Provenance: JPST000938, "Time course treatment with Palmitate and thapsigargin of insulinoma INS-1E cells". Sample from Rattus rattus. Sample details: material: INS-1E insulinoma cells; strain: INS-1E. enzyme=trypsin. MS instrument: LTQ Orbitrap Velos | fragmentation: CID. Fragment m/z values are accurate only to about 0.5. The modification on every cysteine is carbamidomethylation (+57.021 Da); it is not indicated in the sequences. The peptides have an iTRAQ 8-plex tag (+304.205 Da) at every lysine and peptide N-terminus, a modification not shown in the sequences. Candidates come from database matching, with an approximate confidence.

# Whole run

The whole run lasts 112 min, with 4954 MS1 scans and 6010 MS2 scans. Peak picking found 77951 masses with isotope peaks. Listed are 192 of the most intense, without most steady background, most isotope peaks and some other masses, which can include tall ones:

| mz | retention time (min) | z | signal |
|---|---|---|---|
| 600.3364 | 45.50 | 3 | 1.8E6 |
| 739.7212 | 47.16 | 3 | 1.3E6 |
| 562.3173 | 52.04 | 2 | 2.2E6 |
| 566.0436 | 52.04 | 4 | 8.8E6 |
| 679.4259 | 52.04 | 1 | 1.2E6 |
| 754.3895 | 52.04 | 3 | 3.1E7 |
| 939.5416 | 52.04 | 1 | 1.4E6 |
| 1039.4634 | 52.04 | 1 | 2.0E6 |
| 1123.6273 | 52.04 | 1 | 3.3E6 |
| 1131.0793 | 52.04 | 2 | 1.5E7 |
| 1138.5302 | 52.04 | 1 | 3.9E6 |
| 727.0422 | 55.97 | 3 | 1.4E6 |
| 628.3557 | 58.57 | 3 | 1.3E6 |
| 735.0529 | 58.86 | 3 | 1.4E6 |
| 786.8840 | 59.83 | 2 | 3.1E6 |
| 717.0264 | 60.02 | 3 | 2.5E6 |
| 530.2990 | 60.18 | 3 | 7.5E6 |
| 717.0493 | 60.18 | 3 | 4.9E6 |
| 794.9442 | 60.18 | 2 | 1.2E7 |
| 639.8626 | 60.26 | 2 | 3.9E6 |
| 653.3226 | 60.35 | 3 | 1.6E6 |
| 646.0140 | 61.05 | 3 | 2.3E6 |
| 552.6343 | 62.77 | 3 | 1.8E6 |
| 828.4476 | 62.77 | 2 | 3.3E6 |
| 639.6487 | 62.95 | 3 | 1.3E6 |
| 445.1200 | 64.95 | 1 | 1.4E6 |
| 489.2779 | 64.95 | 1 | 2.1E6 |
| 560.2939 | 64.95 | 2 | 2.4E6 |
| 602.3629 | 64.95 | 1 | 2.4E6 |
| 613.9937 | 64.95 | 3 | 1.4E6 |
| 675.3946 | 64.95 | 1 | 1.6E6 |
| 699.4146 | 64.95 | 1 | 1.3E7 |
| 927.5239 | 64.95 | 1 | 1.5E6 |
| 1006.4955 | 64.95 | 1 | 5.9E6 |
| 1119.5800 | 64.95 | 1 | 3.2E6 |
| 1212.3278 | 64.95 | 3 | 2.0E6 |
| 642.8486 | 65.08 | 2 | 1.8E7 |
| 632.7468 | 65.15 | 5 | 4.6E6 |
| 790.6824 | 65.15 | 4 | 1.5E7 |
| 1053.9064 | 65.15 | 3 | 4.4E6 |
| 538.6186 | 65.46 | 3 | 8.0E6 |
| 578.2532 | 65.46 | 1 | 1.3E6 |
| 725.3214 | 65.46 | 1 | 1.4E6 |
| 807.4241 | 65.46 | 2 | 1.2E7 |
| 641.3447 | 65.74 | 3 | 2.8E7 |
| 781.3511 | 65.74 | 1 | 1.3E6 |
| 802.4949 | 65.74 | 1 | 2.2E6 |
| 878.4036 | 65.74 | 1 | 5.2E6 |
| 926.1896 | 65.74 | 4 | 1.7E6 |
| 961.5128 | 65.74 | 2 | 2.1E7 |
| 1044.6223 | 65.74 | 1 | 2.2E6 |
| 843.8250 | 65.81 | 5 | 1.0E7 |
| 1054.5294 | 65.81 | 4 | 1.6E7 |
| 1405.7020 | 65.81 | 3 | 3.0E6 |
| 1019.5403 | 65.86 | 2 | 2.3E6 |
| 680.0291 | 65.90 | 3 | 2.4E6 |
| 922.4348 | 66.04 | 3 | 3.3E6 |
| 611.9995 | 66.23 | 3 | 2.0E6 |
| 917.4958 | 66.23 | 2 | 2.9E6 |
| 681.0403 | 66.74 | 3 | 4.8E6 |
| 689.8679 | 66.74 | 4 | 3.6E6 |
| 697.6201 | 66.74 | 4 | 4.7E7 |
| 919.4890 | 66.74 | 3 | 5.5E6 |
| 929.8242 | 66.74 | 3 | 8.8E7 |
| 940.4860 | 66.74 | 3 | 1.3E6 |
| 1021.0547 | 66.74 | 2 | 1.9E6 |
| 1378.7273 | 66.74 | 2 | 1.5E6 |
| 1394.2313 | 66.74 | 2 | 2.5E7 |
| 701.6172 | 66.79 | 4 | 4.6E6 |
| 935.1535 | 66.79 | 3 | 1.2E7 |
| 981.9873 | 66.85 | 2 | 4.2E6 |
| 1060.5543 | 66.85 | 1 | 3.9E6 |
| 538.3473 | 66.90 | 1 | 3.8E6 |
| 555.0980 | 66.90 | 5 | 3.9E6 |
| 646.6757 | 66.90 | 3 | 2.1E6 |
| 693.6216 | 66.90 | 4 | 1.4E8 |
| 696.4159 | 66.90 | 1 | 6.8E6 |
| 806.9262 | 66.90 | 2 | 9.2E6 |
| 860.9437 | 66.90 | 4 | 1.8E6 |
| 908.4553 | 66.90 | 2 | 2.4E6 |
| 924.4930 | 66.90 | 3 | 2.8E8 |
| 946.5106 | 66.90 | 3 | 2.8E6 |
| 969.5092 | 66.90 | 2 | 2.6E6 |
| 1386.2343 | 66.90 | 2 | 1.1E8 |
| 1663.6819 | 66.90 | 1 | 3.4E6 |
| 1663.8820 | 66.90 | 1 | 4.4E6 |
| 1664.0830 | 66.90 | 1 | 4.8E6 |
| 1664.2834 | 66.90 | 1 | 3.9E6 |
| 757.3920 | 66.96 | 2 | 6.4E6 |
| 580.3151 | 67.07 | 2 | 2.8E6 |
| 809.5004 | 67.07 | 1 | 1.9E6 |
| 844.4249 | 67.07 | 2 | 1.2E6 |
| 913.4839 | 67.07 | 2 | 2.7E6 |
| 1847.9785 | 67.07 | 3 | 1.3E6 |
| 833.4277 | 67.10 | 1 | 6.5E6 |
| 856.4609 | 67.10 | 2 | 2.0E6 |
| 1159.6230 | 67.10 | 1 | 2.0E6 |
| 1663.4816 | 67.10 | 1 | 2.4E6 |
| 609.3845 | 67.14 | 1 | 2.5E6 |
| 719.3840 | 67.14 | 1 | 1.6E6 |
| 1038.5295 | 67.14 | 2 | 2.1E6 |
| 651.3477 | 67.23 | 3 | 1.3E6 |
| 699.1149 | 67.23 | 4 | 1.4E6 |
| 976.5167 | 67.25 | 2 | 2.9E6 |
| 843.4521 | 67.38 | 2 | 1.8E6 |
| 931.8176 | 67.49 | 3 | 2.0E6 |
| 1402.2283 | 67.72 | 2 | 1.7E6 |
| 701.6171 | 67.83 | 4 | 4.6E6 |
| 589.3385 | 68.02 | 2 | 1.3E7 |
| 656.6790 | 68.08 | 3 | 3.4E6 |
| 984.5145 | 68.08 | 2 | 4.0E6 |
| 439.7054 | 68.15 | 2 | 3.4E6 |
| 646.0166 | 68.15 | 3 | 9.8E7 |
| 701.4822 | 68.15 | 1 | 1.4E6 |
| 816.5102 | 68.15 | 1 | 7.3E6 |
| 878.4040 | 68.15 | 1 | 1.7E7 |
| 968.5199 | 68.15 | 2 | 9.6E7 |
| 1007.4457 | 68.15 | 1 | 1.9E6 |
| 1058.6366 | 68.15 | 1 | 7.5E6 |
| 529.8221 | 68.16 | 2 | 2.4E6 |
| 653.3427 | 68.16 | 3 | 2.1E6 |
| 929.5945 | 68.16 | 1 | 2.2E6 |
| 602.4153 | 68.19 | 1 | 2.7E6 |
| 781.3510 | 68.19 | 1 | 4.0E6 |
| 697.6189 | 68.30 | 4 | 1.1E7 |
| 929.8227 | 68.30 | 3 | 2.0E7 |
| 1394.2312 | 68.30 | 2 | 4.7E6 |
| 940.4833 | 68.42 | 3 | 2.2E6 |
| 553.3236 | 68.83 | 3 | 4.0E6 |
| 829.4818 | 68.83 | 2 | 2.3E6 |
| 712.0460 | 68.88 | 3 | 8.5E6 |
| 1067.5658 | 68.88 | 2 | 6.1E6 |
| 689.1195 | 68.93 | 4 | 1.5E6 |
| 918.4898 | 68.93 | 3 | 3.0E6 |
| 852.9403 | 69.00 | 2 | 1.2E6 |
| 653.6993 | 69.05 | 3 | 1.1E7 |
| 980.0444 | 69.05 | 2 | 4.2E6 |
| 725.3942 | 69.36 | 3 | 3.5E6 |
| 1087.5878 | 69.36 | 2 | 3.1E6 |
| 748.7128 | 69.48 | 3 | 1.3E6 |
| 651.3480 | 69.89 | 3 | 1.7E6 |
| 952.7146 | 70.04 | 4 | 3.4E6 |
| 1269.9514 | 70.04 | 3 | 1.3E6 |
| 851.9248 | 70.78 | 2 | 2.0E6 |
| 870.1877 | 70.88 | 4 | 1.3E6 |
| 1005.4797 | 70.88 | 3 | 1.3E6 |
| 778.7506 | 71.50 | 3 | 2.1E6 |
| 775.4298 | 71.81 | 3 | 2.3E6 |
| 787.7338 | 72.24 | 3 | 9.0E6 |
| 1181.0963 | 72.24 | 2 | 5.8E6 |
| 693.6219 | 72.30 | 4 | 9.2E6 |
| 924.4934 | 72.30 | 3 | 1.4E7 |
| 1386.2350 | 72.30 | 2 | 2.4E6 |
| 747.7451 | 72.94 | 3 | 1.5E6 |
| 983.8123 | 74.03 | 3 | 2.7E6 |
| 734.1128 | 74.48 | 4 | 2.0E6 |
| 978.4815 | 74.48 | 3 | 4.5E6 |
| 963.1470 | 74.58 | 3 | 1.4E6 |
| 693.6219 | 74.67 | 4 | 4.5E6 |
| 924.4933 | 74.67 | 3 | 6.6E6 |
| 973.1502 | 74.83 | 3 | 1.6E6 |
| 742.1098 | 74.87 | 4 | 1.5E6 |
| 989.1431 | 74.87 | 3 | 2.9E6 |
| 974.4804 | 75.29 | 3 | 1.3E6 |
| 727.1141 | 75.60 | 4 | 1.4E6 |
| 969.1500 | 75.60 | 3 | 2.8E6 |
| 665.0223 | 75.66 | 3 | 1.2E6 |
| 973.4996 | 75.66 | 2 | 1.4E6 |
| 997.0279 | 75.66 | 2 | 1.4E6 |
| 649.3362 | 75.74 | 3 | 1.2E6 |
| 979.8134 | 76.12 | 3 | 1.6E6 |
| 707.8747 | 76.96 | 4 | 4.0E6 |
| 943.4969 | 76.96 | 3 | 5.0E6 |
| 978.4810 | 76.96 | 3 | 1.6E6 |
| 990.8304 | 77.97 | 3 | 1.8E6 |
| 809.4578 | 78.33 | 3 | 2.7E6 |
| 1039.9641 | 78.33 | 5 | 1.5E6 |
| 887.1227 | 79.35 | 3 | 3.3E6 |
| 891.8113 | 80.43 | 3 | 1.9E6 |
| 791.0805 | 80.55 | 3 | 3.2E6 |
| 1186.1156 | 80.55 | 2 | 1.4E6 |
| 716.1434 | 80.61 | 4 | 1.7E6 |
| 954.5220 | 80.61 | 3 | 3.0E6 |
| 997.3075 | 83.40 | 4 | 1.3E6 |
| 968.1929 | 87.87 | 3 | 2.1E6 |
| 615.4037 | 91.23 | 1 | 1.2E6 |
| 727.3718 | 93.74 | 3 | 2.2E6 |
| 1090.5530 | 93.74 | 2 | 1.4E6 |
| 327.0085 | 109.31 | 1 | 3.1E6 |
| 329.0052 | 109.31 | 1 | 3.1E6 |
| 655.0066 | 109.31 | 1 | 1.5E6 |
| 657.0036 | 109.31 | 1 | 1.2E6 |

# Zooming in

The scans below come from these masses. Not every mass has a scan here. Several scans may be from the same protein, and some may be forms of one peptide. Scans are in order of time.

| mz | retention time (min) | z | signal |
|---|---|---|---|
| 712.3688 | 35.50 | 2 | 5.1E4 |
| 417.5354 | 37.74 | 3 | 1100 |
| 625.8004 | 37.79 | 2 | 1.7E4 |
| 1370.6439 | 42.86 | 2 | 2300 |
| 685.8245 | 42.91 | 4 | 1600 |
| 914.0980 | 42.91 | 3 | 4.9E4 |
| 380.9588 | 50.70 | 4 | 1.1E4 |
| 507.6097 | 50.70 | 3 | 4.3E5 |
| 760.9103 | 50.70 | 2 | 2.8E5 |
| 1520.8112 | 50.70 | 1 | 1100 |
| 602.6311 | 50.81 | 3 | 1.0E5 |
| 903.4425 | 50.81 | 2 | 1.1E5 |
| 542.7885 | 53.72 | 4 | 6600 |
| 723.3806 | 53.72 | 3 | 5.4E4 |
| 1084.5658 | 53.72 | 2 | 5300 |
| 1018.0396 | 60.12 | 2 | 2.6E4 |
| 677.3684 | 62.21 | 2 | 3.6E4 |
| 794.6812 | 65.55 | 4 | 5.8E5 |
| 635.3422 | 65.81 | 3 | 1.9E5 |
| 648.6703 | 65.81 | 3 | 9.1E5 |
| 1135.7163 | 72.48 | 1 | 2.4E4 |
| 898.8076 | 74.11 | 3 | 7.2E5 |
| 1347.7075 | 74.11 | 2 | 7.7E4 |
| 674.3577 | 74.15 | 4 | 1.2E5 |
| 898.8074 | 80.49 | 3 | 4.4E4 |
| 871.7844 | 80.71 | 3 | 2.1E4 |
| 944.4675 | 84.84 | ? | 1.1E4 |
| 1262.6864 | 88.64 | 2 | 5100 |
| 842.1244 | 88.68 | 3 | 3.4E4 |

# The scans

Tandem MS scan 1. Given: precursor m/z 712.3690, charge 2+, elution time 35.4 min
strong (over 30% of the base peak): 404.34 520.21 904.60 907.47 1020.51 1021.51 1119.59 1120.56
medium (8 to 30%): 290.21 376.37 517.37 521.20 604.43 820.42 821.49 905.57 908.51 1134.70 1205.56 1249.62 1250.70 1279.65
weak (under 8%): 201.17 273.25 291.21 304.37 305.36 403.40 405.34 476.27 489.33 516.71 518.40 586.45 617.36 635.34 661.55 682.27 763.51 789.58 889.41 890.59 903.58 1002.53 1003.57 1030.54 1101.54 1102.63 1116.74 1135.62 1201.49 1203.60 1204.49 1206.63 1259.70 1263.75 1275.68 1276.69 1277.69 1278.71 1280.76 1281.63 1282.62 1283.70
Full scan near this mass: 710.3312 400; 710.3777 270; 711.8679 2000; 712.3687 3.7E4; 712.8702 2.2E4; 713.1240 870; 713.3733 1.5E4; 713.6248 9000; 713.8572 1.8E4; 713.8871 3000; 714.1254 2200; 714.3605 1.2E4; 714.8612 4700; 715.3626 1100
Matched peaks: 290.21 is y2 +DR; 520.21 is y4 +TE; 635.34 is y5 +D; 763.51 is y6 +Q; 820.42 is y7 +G; 907.47 is y8 +S; 1020.51 is y9 +L; 404.34 is b1 +V; 517.37 is b2 +L; 604.43 is b3 +S; 661.55 is b4 +G; 789.58 is b5 +Q; 904.60 is b6 +D; 1134.70 is b8 +TE; 1249.62 is b9 +D; 273.25 is y2-NH3; 617.36 is y5-H2O; 889.41 is y8-H2O; 1002.53 is y9-H2O; 1003.57 is y9-NH3; 586.45 is b3-H2O; 1116.74 is b8-H2O; 376.37 is a1; 489.33 is a2; 405.34 is b1+i; 518.40 is b2+i; 521.20 is y4+i; 821.49 is y7+i; 890.59 is y8-H2O+i; 905.57 is b6+i; 908.51 is y8+i; 1021.51 is y9+i; 1135.62 is b8+i; 1250.70 is b9+i
Shortlist:
  VLSGQDTEDR (0.99)

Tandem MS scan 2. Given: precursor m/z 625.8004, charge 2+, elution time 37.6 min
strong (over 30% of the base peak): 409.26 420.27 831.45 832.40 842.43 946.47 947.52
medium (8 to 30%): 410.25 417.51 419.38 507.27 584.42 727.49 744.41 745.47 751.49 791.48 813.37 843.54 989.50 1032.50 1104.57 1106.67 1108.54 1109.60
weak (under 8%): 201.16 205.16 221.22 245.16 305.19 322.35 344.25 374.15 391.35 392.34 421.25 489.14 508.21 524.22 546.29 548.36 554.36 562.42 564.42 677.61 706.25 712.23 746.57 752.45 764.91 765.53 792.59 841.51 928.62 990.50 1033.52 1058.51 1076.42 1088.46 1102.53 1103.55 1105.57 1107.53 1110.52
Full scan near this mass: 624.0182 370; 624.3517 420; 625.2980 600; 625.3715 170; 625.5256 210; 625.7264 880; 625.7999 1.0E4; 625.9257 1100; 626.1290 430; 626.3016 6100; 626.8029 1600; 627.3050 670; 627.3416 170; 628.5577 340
Matched peaks: 409.26 is y3 +FSR; 524.22 is y4 +D; 344.25 is y5^2 +Y; 744.41 is y6 +G; 831.45 is y7 +S; 420.27 is b1 +D; 507.27 is b2 +S; 564.42 is b3 +G; 727.49 is b4 +Y; 842.43 is b5 +D; 989.50 is b6 +F; 1076.42 is b7 +S; 245.16 is y2-NH3; 391.35 is y3-H2O; 813.37 is y7-H2O; 546.29 is b3-H2O; 1058.51 is b7-H2O; 410.25 is y3+i; 421.25 is b1+i; 508.21 is b2+i; 832.40 is y7+i; 843.54 is b5+i; 990.50 is b6+i
Shortlist:
  DSGYDFSR (0.99)

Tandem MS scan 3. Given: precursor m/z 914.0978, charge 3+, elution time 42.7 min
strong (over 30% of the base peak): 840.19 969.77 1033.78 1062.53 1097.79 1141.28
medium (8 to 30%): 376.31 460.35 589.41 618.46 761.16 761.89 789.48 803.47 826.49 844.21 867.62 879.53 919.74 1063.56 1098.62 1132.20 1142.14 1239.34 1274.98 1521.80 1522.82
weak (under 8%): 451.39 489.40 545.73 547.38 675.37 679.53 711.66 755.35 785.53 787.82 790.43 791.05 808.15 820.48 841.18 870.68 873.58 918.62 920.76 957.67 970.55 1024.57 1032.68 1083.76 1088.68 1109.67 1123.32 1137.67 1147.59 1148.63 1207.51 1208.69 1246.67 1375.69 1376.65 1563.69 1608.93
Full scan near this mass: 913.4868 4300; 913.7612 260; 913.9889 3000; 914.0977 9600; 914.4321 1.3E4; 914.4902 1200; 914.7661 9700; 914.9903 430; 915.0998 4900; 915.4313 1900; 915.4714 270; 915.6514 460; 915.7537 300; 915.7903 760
Matched peaks: 460.35 is y5; 547.38 is y6 +S; 675.37 is y7 +Q; 803.47 is y8 +Q; 1062.53 is y10 +CV; 1563.69 is y15; 589.41 is b8^2; 711.66 is b10^2 +PM(ox); 1522.82 is b11 +T; 761.89 is b11^2; 840.19 is b13^2 +GV; 969.77 is b15^2 +CV; 1033.78 is b16^2 +Q; 1097.79 is b17^2 +Q; 1141.28 is b18^2 +S; 1239.34 is b20^2 +PV; 1274.98 is b21^2 +A; 785.53 is y8-H2O; 1088.68 is b17-H2O^2; 1132.20 is b18-H2O^2; 1246.67 is a9; 1063.56 is y10+i
Shortlist:
  QGADREESPM(ox)TGVCVQQSPVASS (0.99)

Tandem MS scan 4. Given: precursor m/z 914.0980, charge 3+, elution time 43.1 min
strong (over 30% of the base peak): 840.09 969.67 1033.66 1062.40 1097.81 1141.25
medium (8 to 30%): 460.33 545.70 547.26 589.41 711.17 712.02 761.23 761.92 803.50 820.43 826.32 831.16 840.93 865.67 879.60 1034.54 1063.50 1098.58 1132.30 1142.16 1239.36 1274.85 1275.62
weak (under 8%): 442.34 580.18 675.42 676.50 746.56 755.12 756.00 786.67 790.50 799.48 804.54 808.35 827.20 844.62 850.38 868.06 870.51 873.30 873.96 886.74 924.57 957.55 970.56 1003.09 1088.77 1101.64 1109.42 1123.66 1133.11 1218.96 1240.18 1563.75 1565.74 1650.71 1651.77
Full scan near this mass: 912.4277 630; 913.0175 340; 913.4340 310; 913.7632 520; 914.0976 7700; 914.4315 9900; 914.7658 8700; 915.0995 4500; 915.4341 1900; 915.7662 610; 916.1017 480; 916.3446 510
Same precursor as scan 3 and at about the same time. Recurring here: scan 3's b18^2, b20^2, y5, y6, y7, y8, y10 and y15.
Matched peaks: 460.33 is y5; 547.26 is y6 +S; 675.42 is y7 +Q; 803.50 is y8 +Q; 1062.40 is y10 +CV; 1563.75 is y15; 1650.71 is y16 +S; 545.70 is b7^2; 589.41 is b8^2 +S; 761.92 is b11^2 +PM(ox)T; 790.50 is b12^2 +G; 840.09 is b13^2 +V; 969.67 is b15^2 +CV; 1097.81 is b17^2 +QQ; 1141.25 is b18^2 +S; 1239.36 is b20^2 +PV; 442.34 is y5-H2O; 831.16 is b13-H2O^2; 1088.77 is b17-H2O^2; 1132.30 is b18-H2O^2; 1274.85 is b21^2 or b9; 804.54 is y8+i; 1063.50 is y10+i; 1651.77 is y16+i
Shortlist:
  QGADREESPM(ox)TGVCVQQSPVASS (0.99)

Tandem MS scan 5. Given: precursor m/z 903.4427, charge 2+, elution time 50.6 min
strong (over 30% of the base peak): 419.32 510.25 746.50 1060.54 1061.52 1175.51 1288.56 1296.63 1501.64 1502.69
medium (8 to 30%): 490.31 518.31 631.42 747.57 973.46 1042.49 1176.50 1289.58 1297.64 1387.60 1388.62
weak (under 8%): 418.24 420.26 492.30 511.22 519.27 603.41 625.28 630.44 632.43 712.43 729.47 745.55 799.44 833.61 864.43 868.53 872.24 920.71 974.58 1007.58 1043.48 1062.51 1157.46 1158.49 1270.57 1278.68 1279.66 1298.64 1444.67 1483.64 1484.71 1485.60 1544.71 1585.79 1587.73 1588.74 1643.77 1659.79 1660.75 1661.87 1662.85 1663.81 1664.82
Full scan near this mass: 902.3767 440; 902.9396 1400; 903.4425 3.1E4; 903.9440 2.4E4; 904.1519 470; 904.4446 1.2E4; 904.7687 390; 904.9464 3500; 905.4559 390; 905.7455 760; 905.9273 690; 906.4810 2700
Matched peaks: 510.25 is y4; 625.28 is y5 +D; 712.43 is y6 +S; 799.44 is y7 +S; 973.46 is y9 +SS; 1060.54 is y10 +S; 1175.51 is y11 +D; 1288.56 is y12 +L; 1387.60 is y13 +V; 419.32 is b1 +N; 518.31 is b2 +V; 631.42 is b3 +L; 746.50 is b4 +D; 833.61 is b5 +S; 1007.58 is b7 +SS; 1296.63 is b10 +SSD; 1544.71 is b12 +FT; 492.30 is y4-H2O; 868.53 is y8-H2O; 1042.49 is y10-H2O; 1157.46 is y11-H2O; 1270.57 is y12-H2O; 729.47 is b4-NH3; 1278.68 is b10-H2O; 1279.66 is b10-NH3; 490.31 is a2; 603.41 is a3; 420.26 is b1+i; 511.22 is y4+i; 519.27 is b2+i; 632.43 is b3+i; 747.57 is b4+i; 974.58 is y9+i; 1061.52 is y10+i; 1176.50 is y11+i; 1289.58 is y12+i; 1297.64 is b10+i; 1388.62 is y13+i
Shortlist:
  NVLDSSSSSDFTSR (0.99)

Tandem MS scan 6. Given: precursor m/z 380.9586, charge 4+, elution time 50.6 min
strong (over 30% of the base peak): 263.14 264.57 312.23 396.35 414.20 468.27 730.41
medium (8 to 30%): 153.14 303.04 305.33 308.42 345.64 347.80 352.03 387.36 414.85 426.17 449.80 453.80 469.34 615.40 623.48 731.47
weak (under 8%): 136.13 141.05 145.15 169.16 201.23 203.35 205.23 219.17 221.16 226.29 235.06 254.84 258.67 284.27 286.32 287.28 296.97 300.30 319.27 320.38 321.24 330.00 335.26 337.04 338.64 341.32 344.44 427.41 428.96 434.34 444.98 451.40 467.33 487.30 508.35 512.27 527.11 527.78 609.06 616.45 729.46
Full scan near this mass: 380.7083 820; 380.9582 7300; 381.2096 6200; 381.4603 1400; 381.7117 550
Matched peaks: 451.40 is y1 +K; 508.35 is y2 +G; 623.48 is y3 +N(deam); 312.23 is y3^2; 347.80 is y4^2 +A; 396.35 is y5^2 +P; 453.80 is y6^2 +D; 468.27 is b1 +Y; 615.40 is b2 +F; 308.42 is b2^2; 730.41 is b3 +D; 414.20 is b4^2 +P; 449.80 is b5^2 +A; 136.13 is Imm-Y; 469.34 is b1+i; 616.45 is b2+i; 731.47 is b3+i
Shortlist:
  YFDPAN(deam)GK (0.99)

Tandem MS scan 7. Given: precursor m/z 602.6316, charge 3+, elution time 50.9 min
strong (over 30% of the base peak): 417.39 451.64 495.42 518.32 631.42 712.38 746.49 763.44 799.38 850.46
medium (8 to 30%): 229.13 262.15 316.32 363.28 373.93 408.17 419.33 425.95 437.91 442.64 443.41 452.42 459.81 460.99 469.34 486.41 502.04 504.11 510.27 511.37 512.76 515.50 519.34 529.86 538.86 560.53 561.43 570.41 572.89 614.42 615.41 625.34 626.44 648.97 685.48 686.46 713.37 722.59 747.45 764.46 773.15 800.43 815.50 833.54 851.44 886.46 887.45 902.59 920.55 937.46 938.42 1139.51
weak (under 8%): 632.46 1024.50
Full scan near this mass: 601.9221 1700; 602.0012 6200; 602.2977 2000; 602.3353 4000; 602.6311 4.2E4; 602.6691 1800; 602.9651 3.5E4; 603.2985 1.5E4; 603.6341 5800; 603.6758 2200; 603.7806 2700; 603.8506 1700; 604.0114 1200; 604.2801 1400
Same neutral mass as scan 5, in a different charge state and at about the same time. Shared peaks include that scan's b2, b3, b4, b5, y4, y5, y6 and y7.
Matched peaks: 262.15 is y2 +SR; 363.28 is y3 +T; 510.27 is y4 +F; 625.34 is y5 +D; 712.38 is y6 +S; 799.38 is y7 +S; 886.46 is y8 +S; 419.33 is b1 +N; 518.32 is b2 +V; 631.42 is b3 +L; 746.49 is b4 +D; 833.54 is b5 +S; 417.39 is b5^2; 920.55 is b6 +S; 648.97 is b10^2; 722.59 is b11^2 +F; 773.15 is b12^2 +T; 614.42 is b3-NH3; 815.50 is b5-H2O; 495.42 is b7-H2O^2; 538.86 is b8-H2O^2; 511.37 is y4+i; 519.34 is b2+i; 626.44 is y5+i; 632.46 is b3+i; 713.37 is y6+i; 747.45 is b4+i; 800.43 is y7+i; 887.45 is y8+i
Shortlist:
  NVLDSSSSSDFTSR (0.99)

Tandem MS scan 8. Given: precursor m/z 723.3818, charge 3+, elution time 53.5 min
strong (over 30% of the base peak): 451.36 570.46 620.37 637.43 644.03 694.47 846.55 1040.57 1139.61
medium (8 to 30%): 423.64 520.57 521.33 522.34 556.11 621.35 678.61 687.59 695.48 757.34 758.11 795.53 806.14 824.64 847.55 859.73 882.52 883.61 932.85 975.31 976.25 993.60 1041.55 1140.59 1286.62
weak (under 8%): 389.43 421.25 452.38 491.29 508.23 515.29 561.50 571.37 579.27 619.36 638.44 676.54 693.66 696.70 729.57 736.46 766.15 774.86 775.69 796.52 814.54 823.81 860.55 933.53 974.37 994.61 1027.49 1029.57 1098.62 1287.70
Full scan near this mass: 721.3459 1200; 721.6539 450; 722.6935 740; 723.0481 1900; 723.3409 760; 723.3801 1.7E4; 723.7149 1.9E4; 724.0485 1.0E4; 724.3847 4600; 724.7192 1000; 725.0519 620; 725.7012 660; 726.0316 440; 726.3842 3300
Matched peaks: 451.36 is y1 +K; 522.34 is y2 +A; 637.43 is y3 +D; 694.47 is y4 +G; 795.53 is y5 +T; 882.52 is y6 +S; 1029.57 is y7 +F; 515.29 is y7^2; 774.86 is y12^2; 491.29 is b2 +GE; 620.37 is b3 +E; 814.54 is b5 +PP; 1040.57 is b7 +PE; 1139.61 is b8 +V; 570.46 is b8^2; 1286.62 is b9 +F; 644.03 is b9^2; 687.59 is b10^2 +S; 859.73 is b14^2; 619.36 is y3-H2O; 561.50 is b8-H2O^2; 757.34 is b12-H2O^2; 452.38 is y1+i; 621.35 is b3+i; 638.44 is y3+i; 695.48 is y4+i; 883.61 is y6+i; 1041.55 is b7+i; 1140.59 is b8+i; 1287.70 is b9+i
Shortlist:
  GEEPPPEVFSTGDAK (0.99)

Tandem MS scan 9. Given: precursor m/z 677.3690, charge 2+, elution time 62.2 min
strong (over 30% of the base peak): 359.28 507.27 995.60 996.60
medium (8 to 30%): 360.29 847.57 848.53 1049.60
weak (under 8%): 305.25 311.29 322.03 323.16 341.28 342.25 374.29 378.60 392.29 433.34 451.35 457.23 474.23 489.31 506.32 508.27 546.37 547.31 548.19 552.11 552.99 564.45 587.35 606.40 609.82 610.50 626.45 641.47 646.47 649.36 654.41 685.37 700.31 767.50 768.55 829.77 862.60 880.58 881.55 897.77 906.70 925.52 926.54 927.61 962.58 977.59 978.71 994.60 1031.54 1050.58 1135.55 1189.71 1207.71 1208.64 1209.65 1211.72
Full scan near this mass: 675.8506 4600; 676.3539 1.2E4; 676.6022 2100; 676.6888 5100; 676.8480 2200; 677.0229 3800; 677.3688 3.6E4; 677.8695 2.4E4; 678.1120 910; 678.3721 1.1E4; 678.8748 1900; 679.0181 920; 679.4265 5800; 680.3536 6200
Matched peaks: 359.28 is y3 +PSR; 474.23 is y4 +D; 587.35 is y5 +L; 847.57 is y7 +FL; 962.58 is y8 +D; 392.29 is b1 +S; 507.27 is b2 +D; 654.41 is b3 +F; 767.50 is b4 +L; 880.58 is b5 +L; 995.60 is b6 +D; 341.28 is y3-H2O; 489.31 is b2-H2O; 862.60 is b5-H2O; 977.59 is b6-H2O; 360.29 is y3+i; 508.27 is b2+i; 768.55 is b4+i; 848.53 is y7+i; 881.55 is b5+i; 978.71 is b6-H2O+i; 996.60 is b6+i
Shortlist:
  SDFLLDPSR (0.99)

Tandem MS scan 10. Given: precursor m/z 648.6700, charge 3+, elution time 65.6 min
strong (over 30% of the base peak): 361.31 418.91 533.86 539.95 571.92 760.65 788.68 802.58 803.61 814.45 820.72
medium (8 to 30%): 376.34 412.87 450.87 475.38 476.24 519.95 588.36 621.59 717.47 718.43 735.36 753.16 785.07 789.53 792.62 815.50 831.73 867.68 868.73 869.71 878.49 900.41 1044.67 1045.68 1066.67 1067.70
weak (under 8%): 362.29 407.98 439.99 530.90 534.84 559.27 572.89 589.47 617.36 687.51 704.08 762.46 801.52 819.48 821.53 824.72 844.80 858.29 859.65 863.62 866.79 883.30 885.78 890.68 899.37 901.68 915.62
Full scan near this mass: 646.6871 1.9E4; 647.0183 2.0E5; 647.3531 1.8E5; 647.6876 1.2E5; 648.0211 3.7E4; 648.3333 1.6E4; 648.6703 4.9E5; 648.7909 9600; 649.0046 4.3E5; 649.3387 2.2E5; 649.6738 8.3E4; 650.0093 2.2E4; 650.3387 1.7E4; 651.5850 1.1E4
Matched peaks: none made
Shortlist: no peptide assigned

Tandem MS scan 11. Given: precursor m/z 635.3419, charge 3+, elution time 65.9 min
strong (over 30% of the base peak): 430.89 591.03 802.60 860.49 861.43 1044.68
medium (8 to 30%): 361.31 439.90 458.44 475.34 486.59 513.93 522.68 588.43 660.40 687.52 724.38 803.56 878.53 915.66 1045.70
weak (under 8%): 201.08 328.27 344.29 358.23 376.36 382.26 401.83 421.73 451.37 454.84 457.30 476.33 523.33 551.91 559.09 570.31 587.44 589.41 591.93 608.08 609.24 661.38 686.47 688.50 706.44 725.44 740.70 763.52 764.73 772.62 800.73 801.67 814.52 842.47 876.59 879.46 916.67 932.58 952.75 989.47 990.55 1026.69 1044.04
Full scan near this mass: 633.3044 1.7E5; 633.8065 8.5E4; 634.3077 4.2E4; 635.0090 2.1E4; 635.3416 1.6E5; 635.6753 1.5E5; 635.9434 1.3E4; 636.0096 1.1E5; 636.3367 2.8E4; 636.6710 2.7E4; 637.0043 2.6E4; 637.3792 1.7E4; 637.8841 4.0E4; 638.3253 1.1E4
Matched peaks: none made
Shortlist: unknown

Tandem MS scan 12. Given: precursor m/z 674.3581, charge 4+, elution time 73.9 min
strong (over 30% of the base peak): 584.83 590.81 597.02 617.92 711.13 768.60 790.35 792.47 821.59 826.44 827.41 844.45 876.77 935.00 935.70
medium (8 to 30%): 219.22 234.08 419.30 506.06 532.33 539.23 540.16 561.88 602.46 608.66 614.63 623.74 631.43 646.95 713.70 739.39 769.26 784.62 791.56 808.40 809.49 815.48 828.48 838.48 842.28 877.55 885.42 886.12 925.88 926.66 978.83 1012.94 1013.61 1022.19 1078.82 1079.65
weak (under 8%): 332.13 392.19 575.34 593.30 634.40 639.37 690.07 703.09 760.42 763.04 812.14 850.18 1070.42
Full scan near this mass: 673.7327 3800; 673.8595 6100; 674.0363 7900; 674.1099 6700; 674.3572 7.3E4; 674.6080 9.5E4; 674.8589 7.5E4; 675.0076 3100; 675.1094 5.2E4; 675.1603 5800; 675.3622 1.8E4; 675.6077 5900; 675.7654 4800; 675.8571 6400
Matched peaks: 234.08 is y2 +SQ; 392.19 is y4 +AS; 539.23 is y5 +M(ox); 739.39 is y7 +SI; 826.44 is y8 +S; 419.30 is b1 +N; 532.33 is b2 +I; 631.43 is b3 +V; 760.42 is b4 +E; 597.02 is b5^2 +K; 711.13 is b7^2 +ID; 784.62 is b8^2 +F; 842.28 is b9^2 +D; 885.42 is b10^2 +S; 935.00 is b11^2 +V; 978.83 is b12^2 +S; 1022.19 is b13^2 +S; 1078.82 is b14^2 +I; 634.40 is y6-H2O; 808.40 is y8-H2O; 876.77 is b10-H2O^2; 540.16 is y5+i; 809.49 is y8-H2O+i; 827.41 is y8+i
Shortlist:
  NIVEKIDFDSVSSIM(ox)ASSQ (0.99)

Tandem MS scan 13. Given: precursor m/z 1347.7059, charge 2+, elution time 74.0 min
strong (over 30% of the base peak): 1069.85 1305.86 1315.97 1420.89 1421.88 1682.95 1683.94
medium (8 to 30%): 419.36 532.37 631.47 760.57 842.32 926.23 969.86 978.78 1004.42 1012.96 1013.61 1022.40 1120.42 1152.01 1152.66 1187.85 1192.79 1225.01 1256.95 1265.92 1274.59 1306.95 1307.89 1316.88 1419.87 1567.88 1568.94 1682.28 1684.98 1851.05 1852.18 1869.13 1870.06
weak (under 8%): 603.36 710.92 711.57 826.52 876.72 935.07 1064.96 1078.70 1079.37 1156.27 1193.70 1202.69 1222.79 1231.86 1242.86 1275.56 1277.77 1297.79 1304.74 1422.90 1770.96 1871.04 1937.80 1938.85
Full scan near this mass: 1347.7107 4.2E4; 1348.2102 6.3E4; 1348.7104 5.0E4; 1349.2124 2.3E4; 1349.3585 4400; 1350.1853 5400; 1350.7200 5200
Same neutral mass as scan 12, in a different charge state and at about the same time. The peaks in common include that scan's b1, b2, b3, b4, b11^2, b12^2, b14^2 and y8.
Matched peaks: 826.52 is y8; 1274.59 is y12; 419.36 is b1 +N; 532.37 is b2 +I; 631.47 is b3 +V; 760.57 is b4 +E; 1192.79 is b5 +K; 1305.86 is b6 +I; 1420.89 is b7 +D; 1567.88 is b8 +F; 1682.95 is b9 +D; 1869.13 is b11 +SV; 935.07 is b11^2; 978.78 is b12^2 +S; 1078.70 is b14^2 +SI; 1187.85 is b16^2 +M(ox)A; 1851.05 is b11-H2O; 1069.85 is b14-H2O^2; 603.36 is a3; 1277.77 is a6; 1193.70 is b5+i; 1275.56 is y12+i; 1306.95 is b6+i; 1421.88 is b7+i; 1568.94 is b8+i; 1683.94 is b9+i; 1852.18 is b11-H2O+i; 1870.06 is b11+i
Shortlist:
  NIVEKIDFDSVSSIM(ox)ASSQ (0.99)

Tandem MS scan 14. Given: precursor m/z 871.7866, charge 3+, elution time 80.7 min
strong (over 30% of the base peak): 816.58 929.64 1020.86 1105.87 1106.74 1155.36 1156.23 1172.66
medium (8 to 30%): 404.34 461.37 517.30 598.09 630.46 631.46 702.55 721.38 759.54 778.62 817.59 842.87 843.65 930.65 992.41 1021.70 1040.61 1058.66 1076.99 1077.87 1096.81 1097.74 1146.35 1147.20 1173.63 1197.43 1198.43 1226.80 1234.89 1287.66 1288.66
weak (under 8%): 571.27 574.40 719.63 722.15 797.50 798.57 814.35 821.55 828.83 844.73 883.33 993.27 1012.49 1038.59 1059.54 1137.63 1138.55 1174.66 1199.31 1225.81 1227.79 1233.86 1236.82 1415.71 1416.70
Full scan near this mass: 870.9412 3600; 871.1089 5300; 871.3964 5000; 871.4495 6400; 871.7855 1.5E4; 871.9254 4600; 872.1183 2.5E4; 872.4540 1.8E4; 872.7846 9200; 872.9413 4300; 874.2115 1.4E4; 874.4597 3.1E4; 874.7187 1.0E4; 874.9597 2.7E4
Matched peaks: 517.30 is y4; 630.46 is y5 +L; 759.54 is y6 +E; 816.58 is y7 +G; 929.64 is y8 +I; 1058.66 is y9 +E; 1172.66 is y10 +N; 1287.66 is y11 +D; 1415.71 is y12 +Q; 1020.86 is y18^2; 1076.99 is y19^2 +I; 461.37 is b2 +VG; 574.40 is b3 +I; 702.55 is b5 +GA; 721.38 is b11^2; 778.62 is b12^2 +N; 842.87 is b13^2 +E; 821.55 is a6; 404.34 is b1 or y3; 992.41 is b16^2 or y17^2; 1096.81 is b18-H2O^2 or y20-H2O^2; 1105.87 is y20^2 or b18^2; 817.59 is y7+i; 930.65 is y8+i; 1059.54 is y9+i; 1173.63 is y10+i; 1288.66 is y11+i; 1416.70 is y12+i
Shortlist:
  VGIGAFPTEQDNEIGELLQTR with a sodium ion in place of a proton (+21.982 Da) (unlocalised) (0.90)

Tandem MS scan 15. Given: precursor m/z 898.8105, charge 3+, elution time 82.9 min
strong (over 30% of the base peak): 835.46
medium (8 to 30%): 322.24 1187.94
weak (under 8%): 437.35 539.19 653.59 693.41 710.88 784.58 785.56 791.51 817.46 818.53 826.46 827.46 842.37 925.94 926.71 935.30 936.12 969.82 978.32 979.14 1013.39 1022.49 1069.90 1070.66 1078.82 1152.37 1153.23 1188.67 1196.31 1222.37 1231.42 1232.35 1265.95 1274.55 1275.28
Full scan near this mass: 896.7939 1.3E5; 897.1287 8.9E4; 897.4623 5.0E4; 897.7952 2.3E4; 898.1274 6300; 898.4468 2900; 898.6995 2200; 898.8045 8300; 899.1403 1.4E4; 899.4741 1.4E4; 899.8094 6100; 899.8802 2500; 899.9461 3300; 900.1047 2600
Same neutral mass as scan 12, at another charge, but 9 min later. Shared peaks include that scan's b11^2, b14^2 and y8.
Matched peaks: 826.46 is y8; 1274.55 is y12; 935.30 is b11^2; 1078.82 is b14^2 +SSI; 1152.37 is b15^2 +M(ox); 1187.94 is b16^2 +A; 1231.42 is b17^2 +S; 925.94 is b11-H2O^2; 827.46 is y8+i
Shortlist:
  NIVEKIDFDSVSSIM(ox)ASSQ (0.99)

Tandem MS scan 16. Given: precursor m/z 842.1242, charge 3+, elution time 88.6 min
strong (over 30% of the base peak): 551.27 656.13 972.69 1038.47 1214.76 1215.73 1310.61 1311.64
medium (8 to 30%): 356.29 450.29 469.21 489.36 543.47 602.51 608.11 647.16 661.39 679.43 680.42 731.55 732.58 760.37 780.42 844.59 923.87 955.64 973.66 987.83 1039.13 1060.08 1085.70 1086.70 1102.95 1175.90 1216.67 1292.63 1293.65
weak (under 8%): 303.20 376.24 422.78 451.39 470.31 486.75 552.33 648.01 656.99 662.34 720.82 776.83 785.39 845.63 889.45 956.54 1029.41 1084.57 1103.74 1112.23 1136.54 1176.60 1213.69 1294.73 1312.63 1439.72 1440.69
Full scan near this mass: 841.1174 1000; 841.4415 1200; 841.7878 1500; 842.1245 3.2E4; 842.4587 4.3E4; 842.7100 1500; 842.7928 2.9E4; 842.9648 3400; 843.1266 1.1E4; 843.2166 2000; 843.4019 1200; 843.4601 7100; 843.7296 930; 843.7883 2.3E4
Matched peaks: 303.20 is y2 +QR; 450.29 is y3 +F; 551.27 is y4 +T; 679.43 is y5 +Q; 1084.57 is y8 +ELY; 1213.69 is y9 +E; 1310.61 is y10 +P; 656.13 is y10^2; 1439.72 is y11 +E; 376.24 is b1 +A; 489.36 is b2 +L; 602.51 is b3 +L; 731.55 is b4 +E; 844.59 is b5 +L; 422.78 is b5^2; 972.69 is b6 +Q; 1085.70 is b7 +L; 1214.76 is b8 +E; 785.39 is b11^2 +PEE; 923.87 is b13^2 +LY; 987.83 is b14^2 +Q; 1038.47 is b15^2 +T; 1175.90 is b17^2 +FQ; 661.39 is y5-H2O; 1292.63 is y10-H2O; 955.64 is b6-NH3 or y7; 451.39 is y3+i; 552.33 is y4+i; 680.42 is y5+i; 732.58 is b4+i; 845.63 is b5+i; 973.66 is b6+i; 1086.70 is b7+i; 1215.73 is b8+i; 1293.65 is y10-H2O+i; 1311.64 is y10+i
Shortlist:
  ALLELQLEPEELYQTFQR (0.99)

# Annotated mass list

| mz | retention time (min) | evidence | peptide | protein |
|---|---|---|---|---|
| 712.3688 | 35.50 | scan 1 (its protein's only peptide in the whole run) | VLSGQDTEDR | Sft2d2 (rests on one peptide) |
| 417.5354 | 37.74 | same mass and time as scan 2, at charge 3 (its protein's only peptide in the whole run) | DSGYDFSR | Scap (rests on one peptide) |
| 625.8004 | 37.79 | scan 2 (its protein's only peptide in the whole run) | DSGYDFSR | Scap (rests on one peptide) |
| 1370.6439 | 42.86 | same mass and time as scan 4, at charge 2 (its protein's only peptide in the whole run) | QGADREESPM(ox)TGVCVQQSPVASS | Dyrk1a (rests on one peptide) |
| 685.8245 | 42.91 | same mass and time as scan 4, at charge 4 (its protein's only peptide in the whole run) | QGADREESPM(ox)TGVCVQQSPVASS | Dyrk1a (rests on one peptide) |
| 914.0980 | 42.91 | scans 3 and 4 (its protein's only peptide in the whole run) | QGADREESPM(ox)TGVCVQQSPVASS | Dyrk1a (rests on one peptide) |
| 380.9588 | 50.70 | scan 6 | YFDPAN(deam)GK | Eef2 |
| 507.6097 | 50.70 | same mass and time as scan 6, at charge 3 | YFDPAN(deam)GK | Eef2 |
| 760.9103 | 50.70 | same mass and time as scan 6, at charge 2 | YFDPAN(deam)GK | Eef2 |
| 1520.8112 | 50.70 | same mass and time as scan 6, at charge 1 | YFDPAN(deam)GK | Eef2 |
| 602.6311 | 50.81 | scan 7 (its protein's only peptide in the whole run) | NVLDSSSSSDFTSR | Camsap2 (rests on one peptide) |
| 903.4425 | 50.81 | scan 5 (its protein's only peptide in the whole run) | NVLDSSSSSDFTSR | Camsap2 (rests on one peptide) |
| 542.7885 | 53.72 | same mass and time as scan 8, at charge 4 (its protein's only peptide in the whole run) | GEEPPPEVFSTGDAK | Arid1b (rests on one peptide) |
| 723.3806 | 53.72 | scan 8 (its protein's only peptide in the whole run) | GEEPPPEVFSTGDAK | Arid1b (rests on one peptide) |
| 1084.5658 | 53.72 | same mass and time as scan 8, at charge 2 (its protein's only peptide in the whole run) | GEEPPPEVFSTGDAK | Arid1b (rests on one peptide) |
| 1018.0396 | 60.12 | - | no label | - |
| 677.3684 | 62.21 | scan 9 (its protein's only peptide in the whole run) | SDFLLDPSR | Garem1 (rests on one peptide) |
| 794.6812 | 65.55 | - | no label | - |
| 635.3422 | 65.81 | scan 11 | no label | - |
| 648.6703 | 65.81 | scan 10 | no label | - |
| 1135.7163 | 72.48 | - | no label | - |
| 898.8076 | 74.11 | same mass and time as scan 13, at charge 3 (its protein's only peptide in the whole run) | NIVEKIDFDSVSSIM(ox)ASSQ | Eukaryotic translation initiation factor 3, subunit 12 (Predicted), isoform CRA_b (A6J9M4) (rests on one peptide) |
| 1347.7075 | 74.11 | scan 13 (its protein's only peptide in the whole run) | NIVEKIDFDSVSSIM(ox)ASSQ | Eukaryotic translation initiation factor 3, subunit 12 (Predicted), isoform CRA_b (A6J9M4) (rests on one peptide) |
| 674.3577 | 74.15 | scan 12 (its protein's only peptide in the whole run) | NIVEKIDFDSVSSIM(ox)ASSQ | Eukaryotic translation initiation factor 3, subunit 12 (Predicted), isoform CRA_b (A6J9M4) (rests on one peptide) |
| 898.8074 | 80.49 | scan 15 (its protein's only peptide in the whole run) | NIVEKIDFDSVSSIM(ox)ASSQ | Eukaryotic translation initiation factor 3, subunit 12 (Predicted), isoform CRA_b (A6J9M4) (rests on one peptide) |
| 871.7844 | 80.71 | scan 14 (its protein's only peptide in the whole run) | VGIGAFPTEQDNEIGELLQTR with a sodium ion in place of a proton (+21.982 Da); the site is not settled | Adss2 (rests on one peptide) |
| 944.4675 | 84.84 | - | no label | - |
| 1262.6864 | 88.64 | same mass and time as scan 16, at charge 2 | ALLELQLEPEELYQTFQR | Eef2 |
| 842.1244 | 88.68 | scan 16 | ALLELQLEPEELYQTFQR | Eef2 |

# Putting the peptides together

- Scans 6 and 16: 2 peptides of Elongation factor 2 (Eef2, P05197, Rattus norvegicus). These scans cover residues 163-180 and 265-272 of its 858 residues.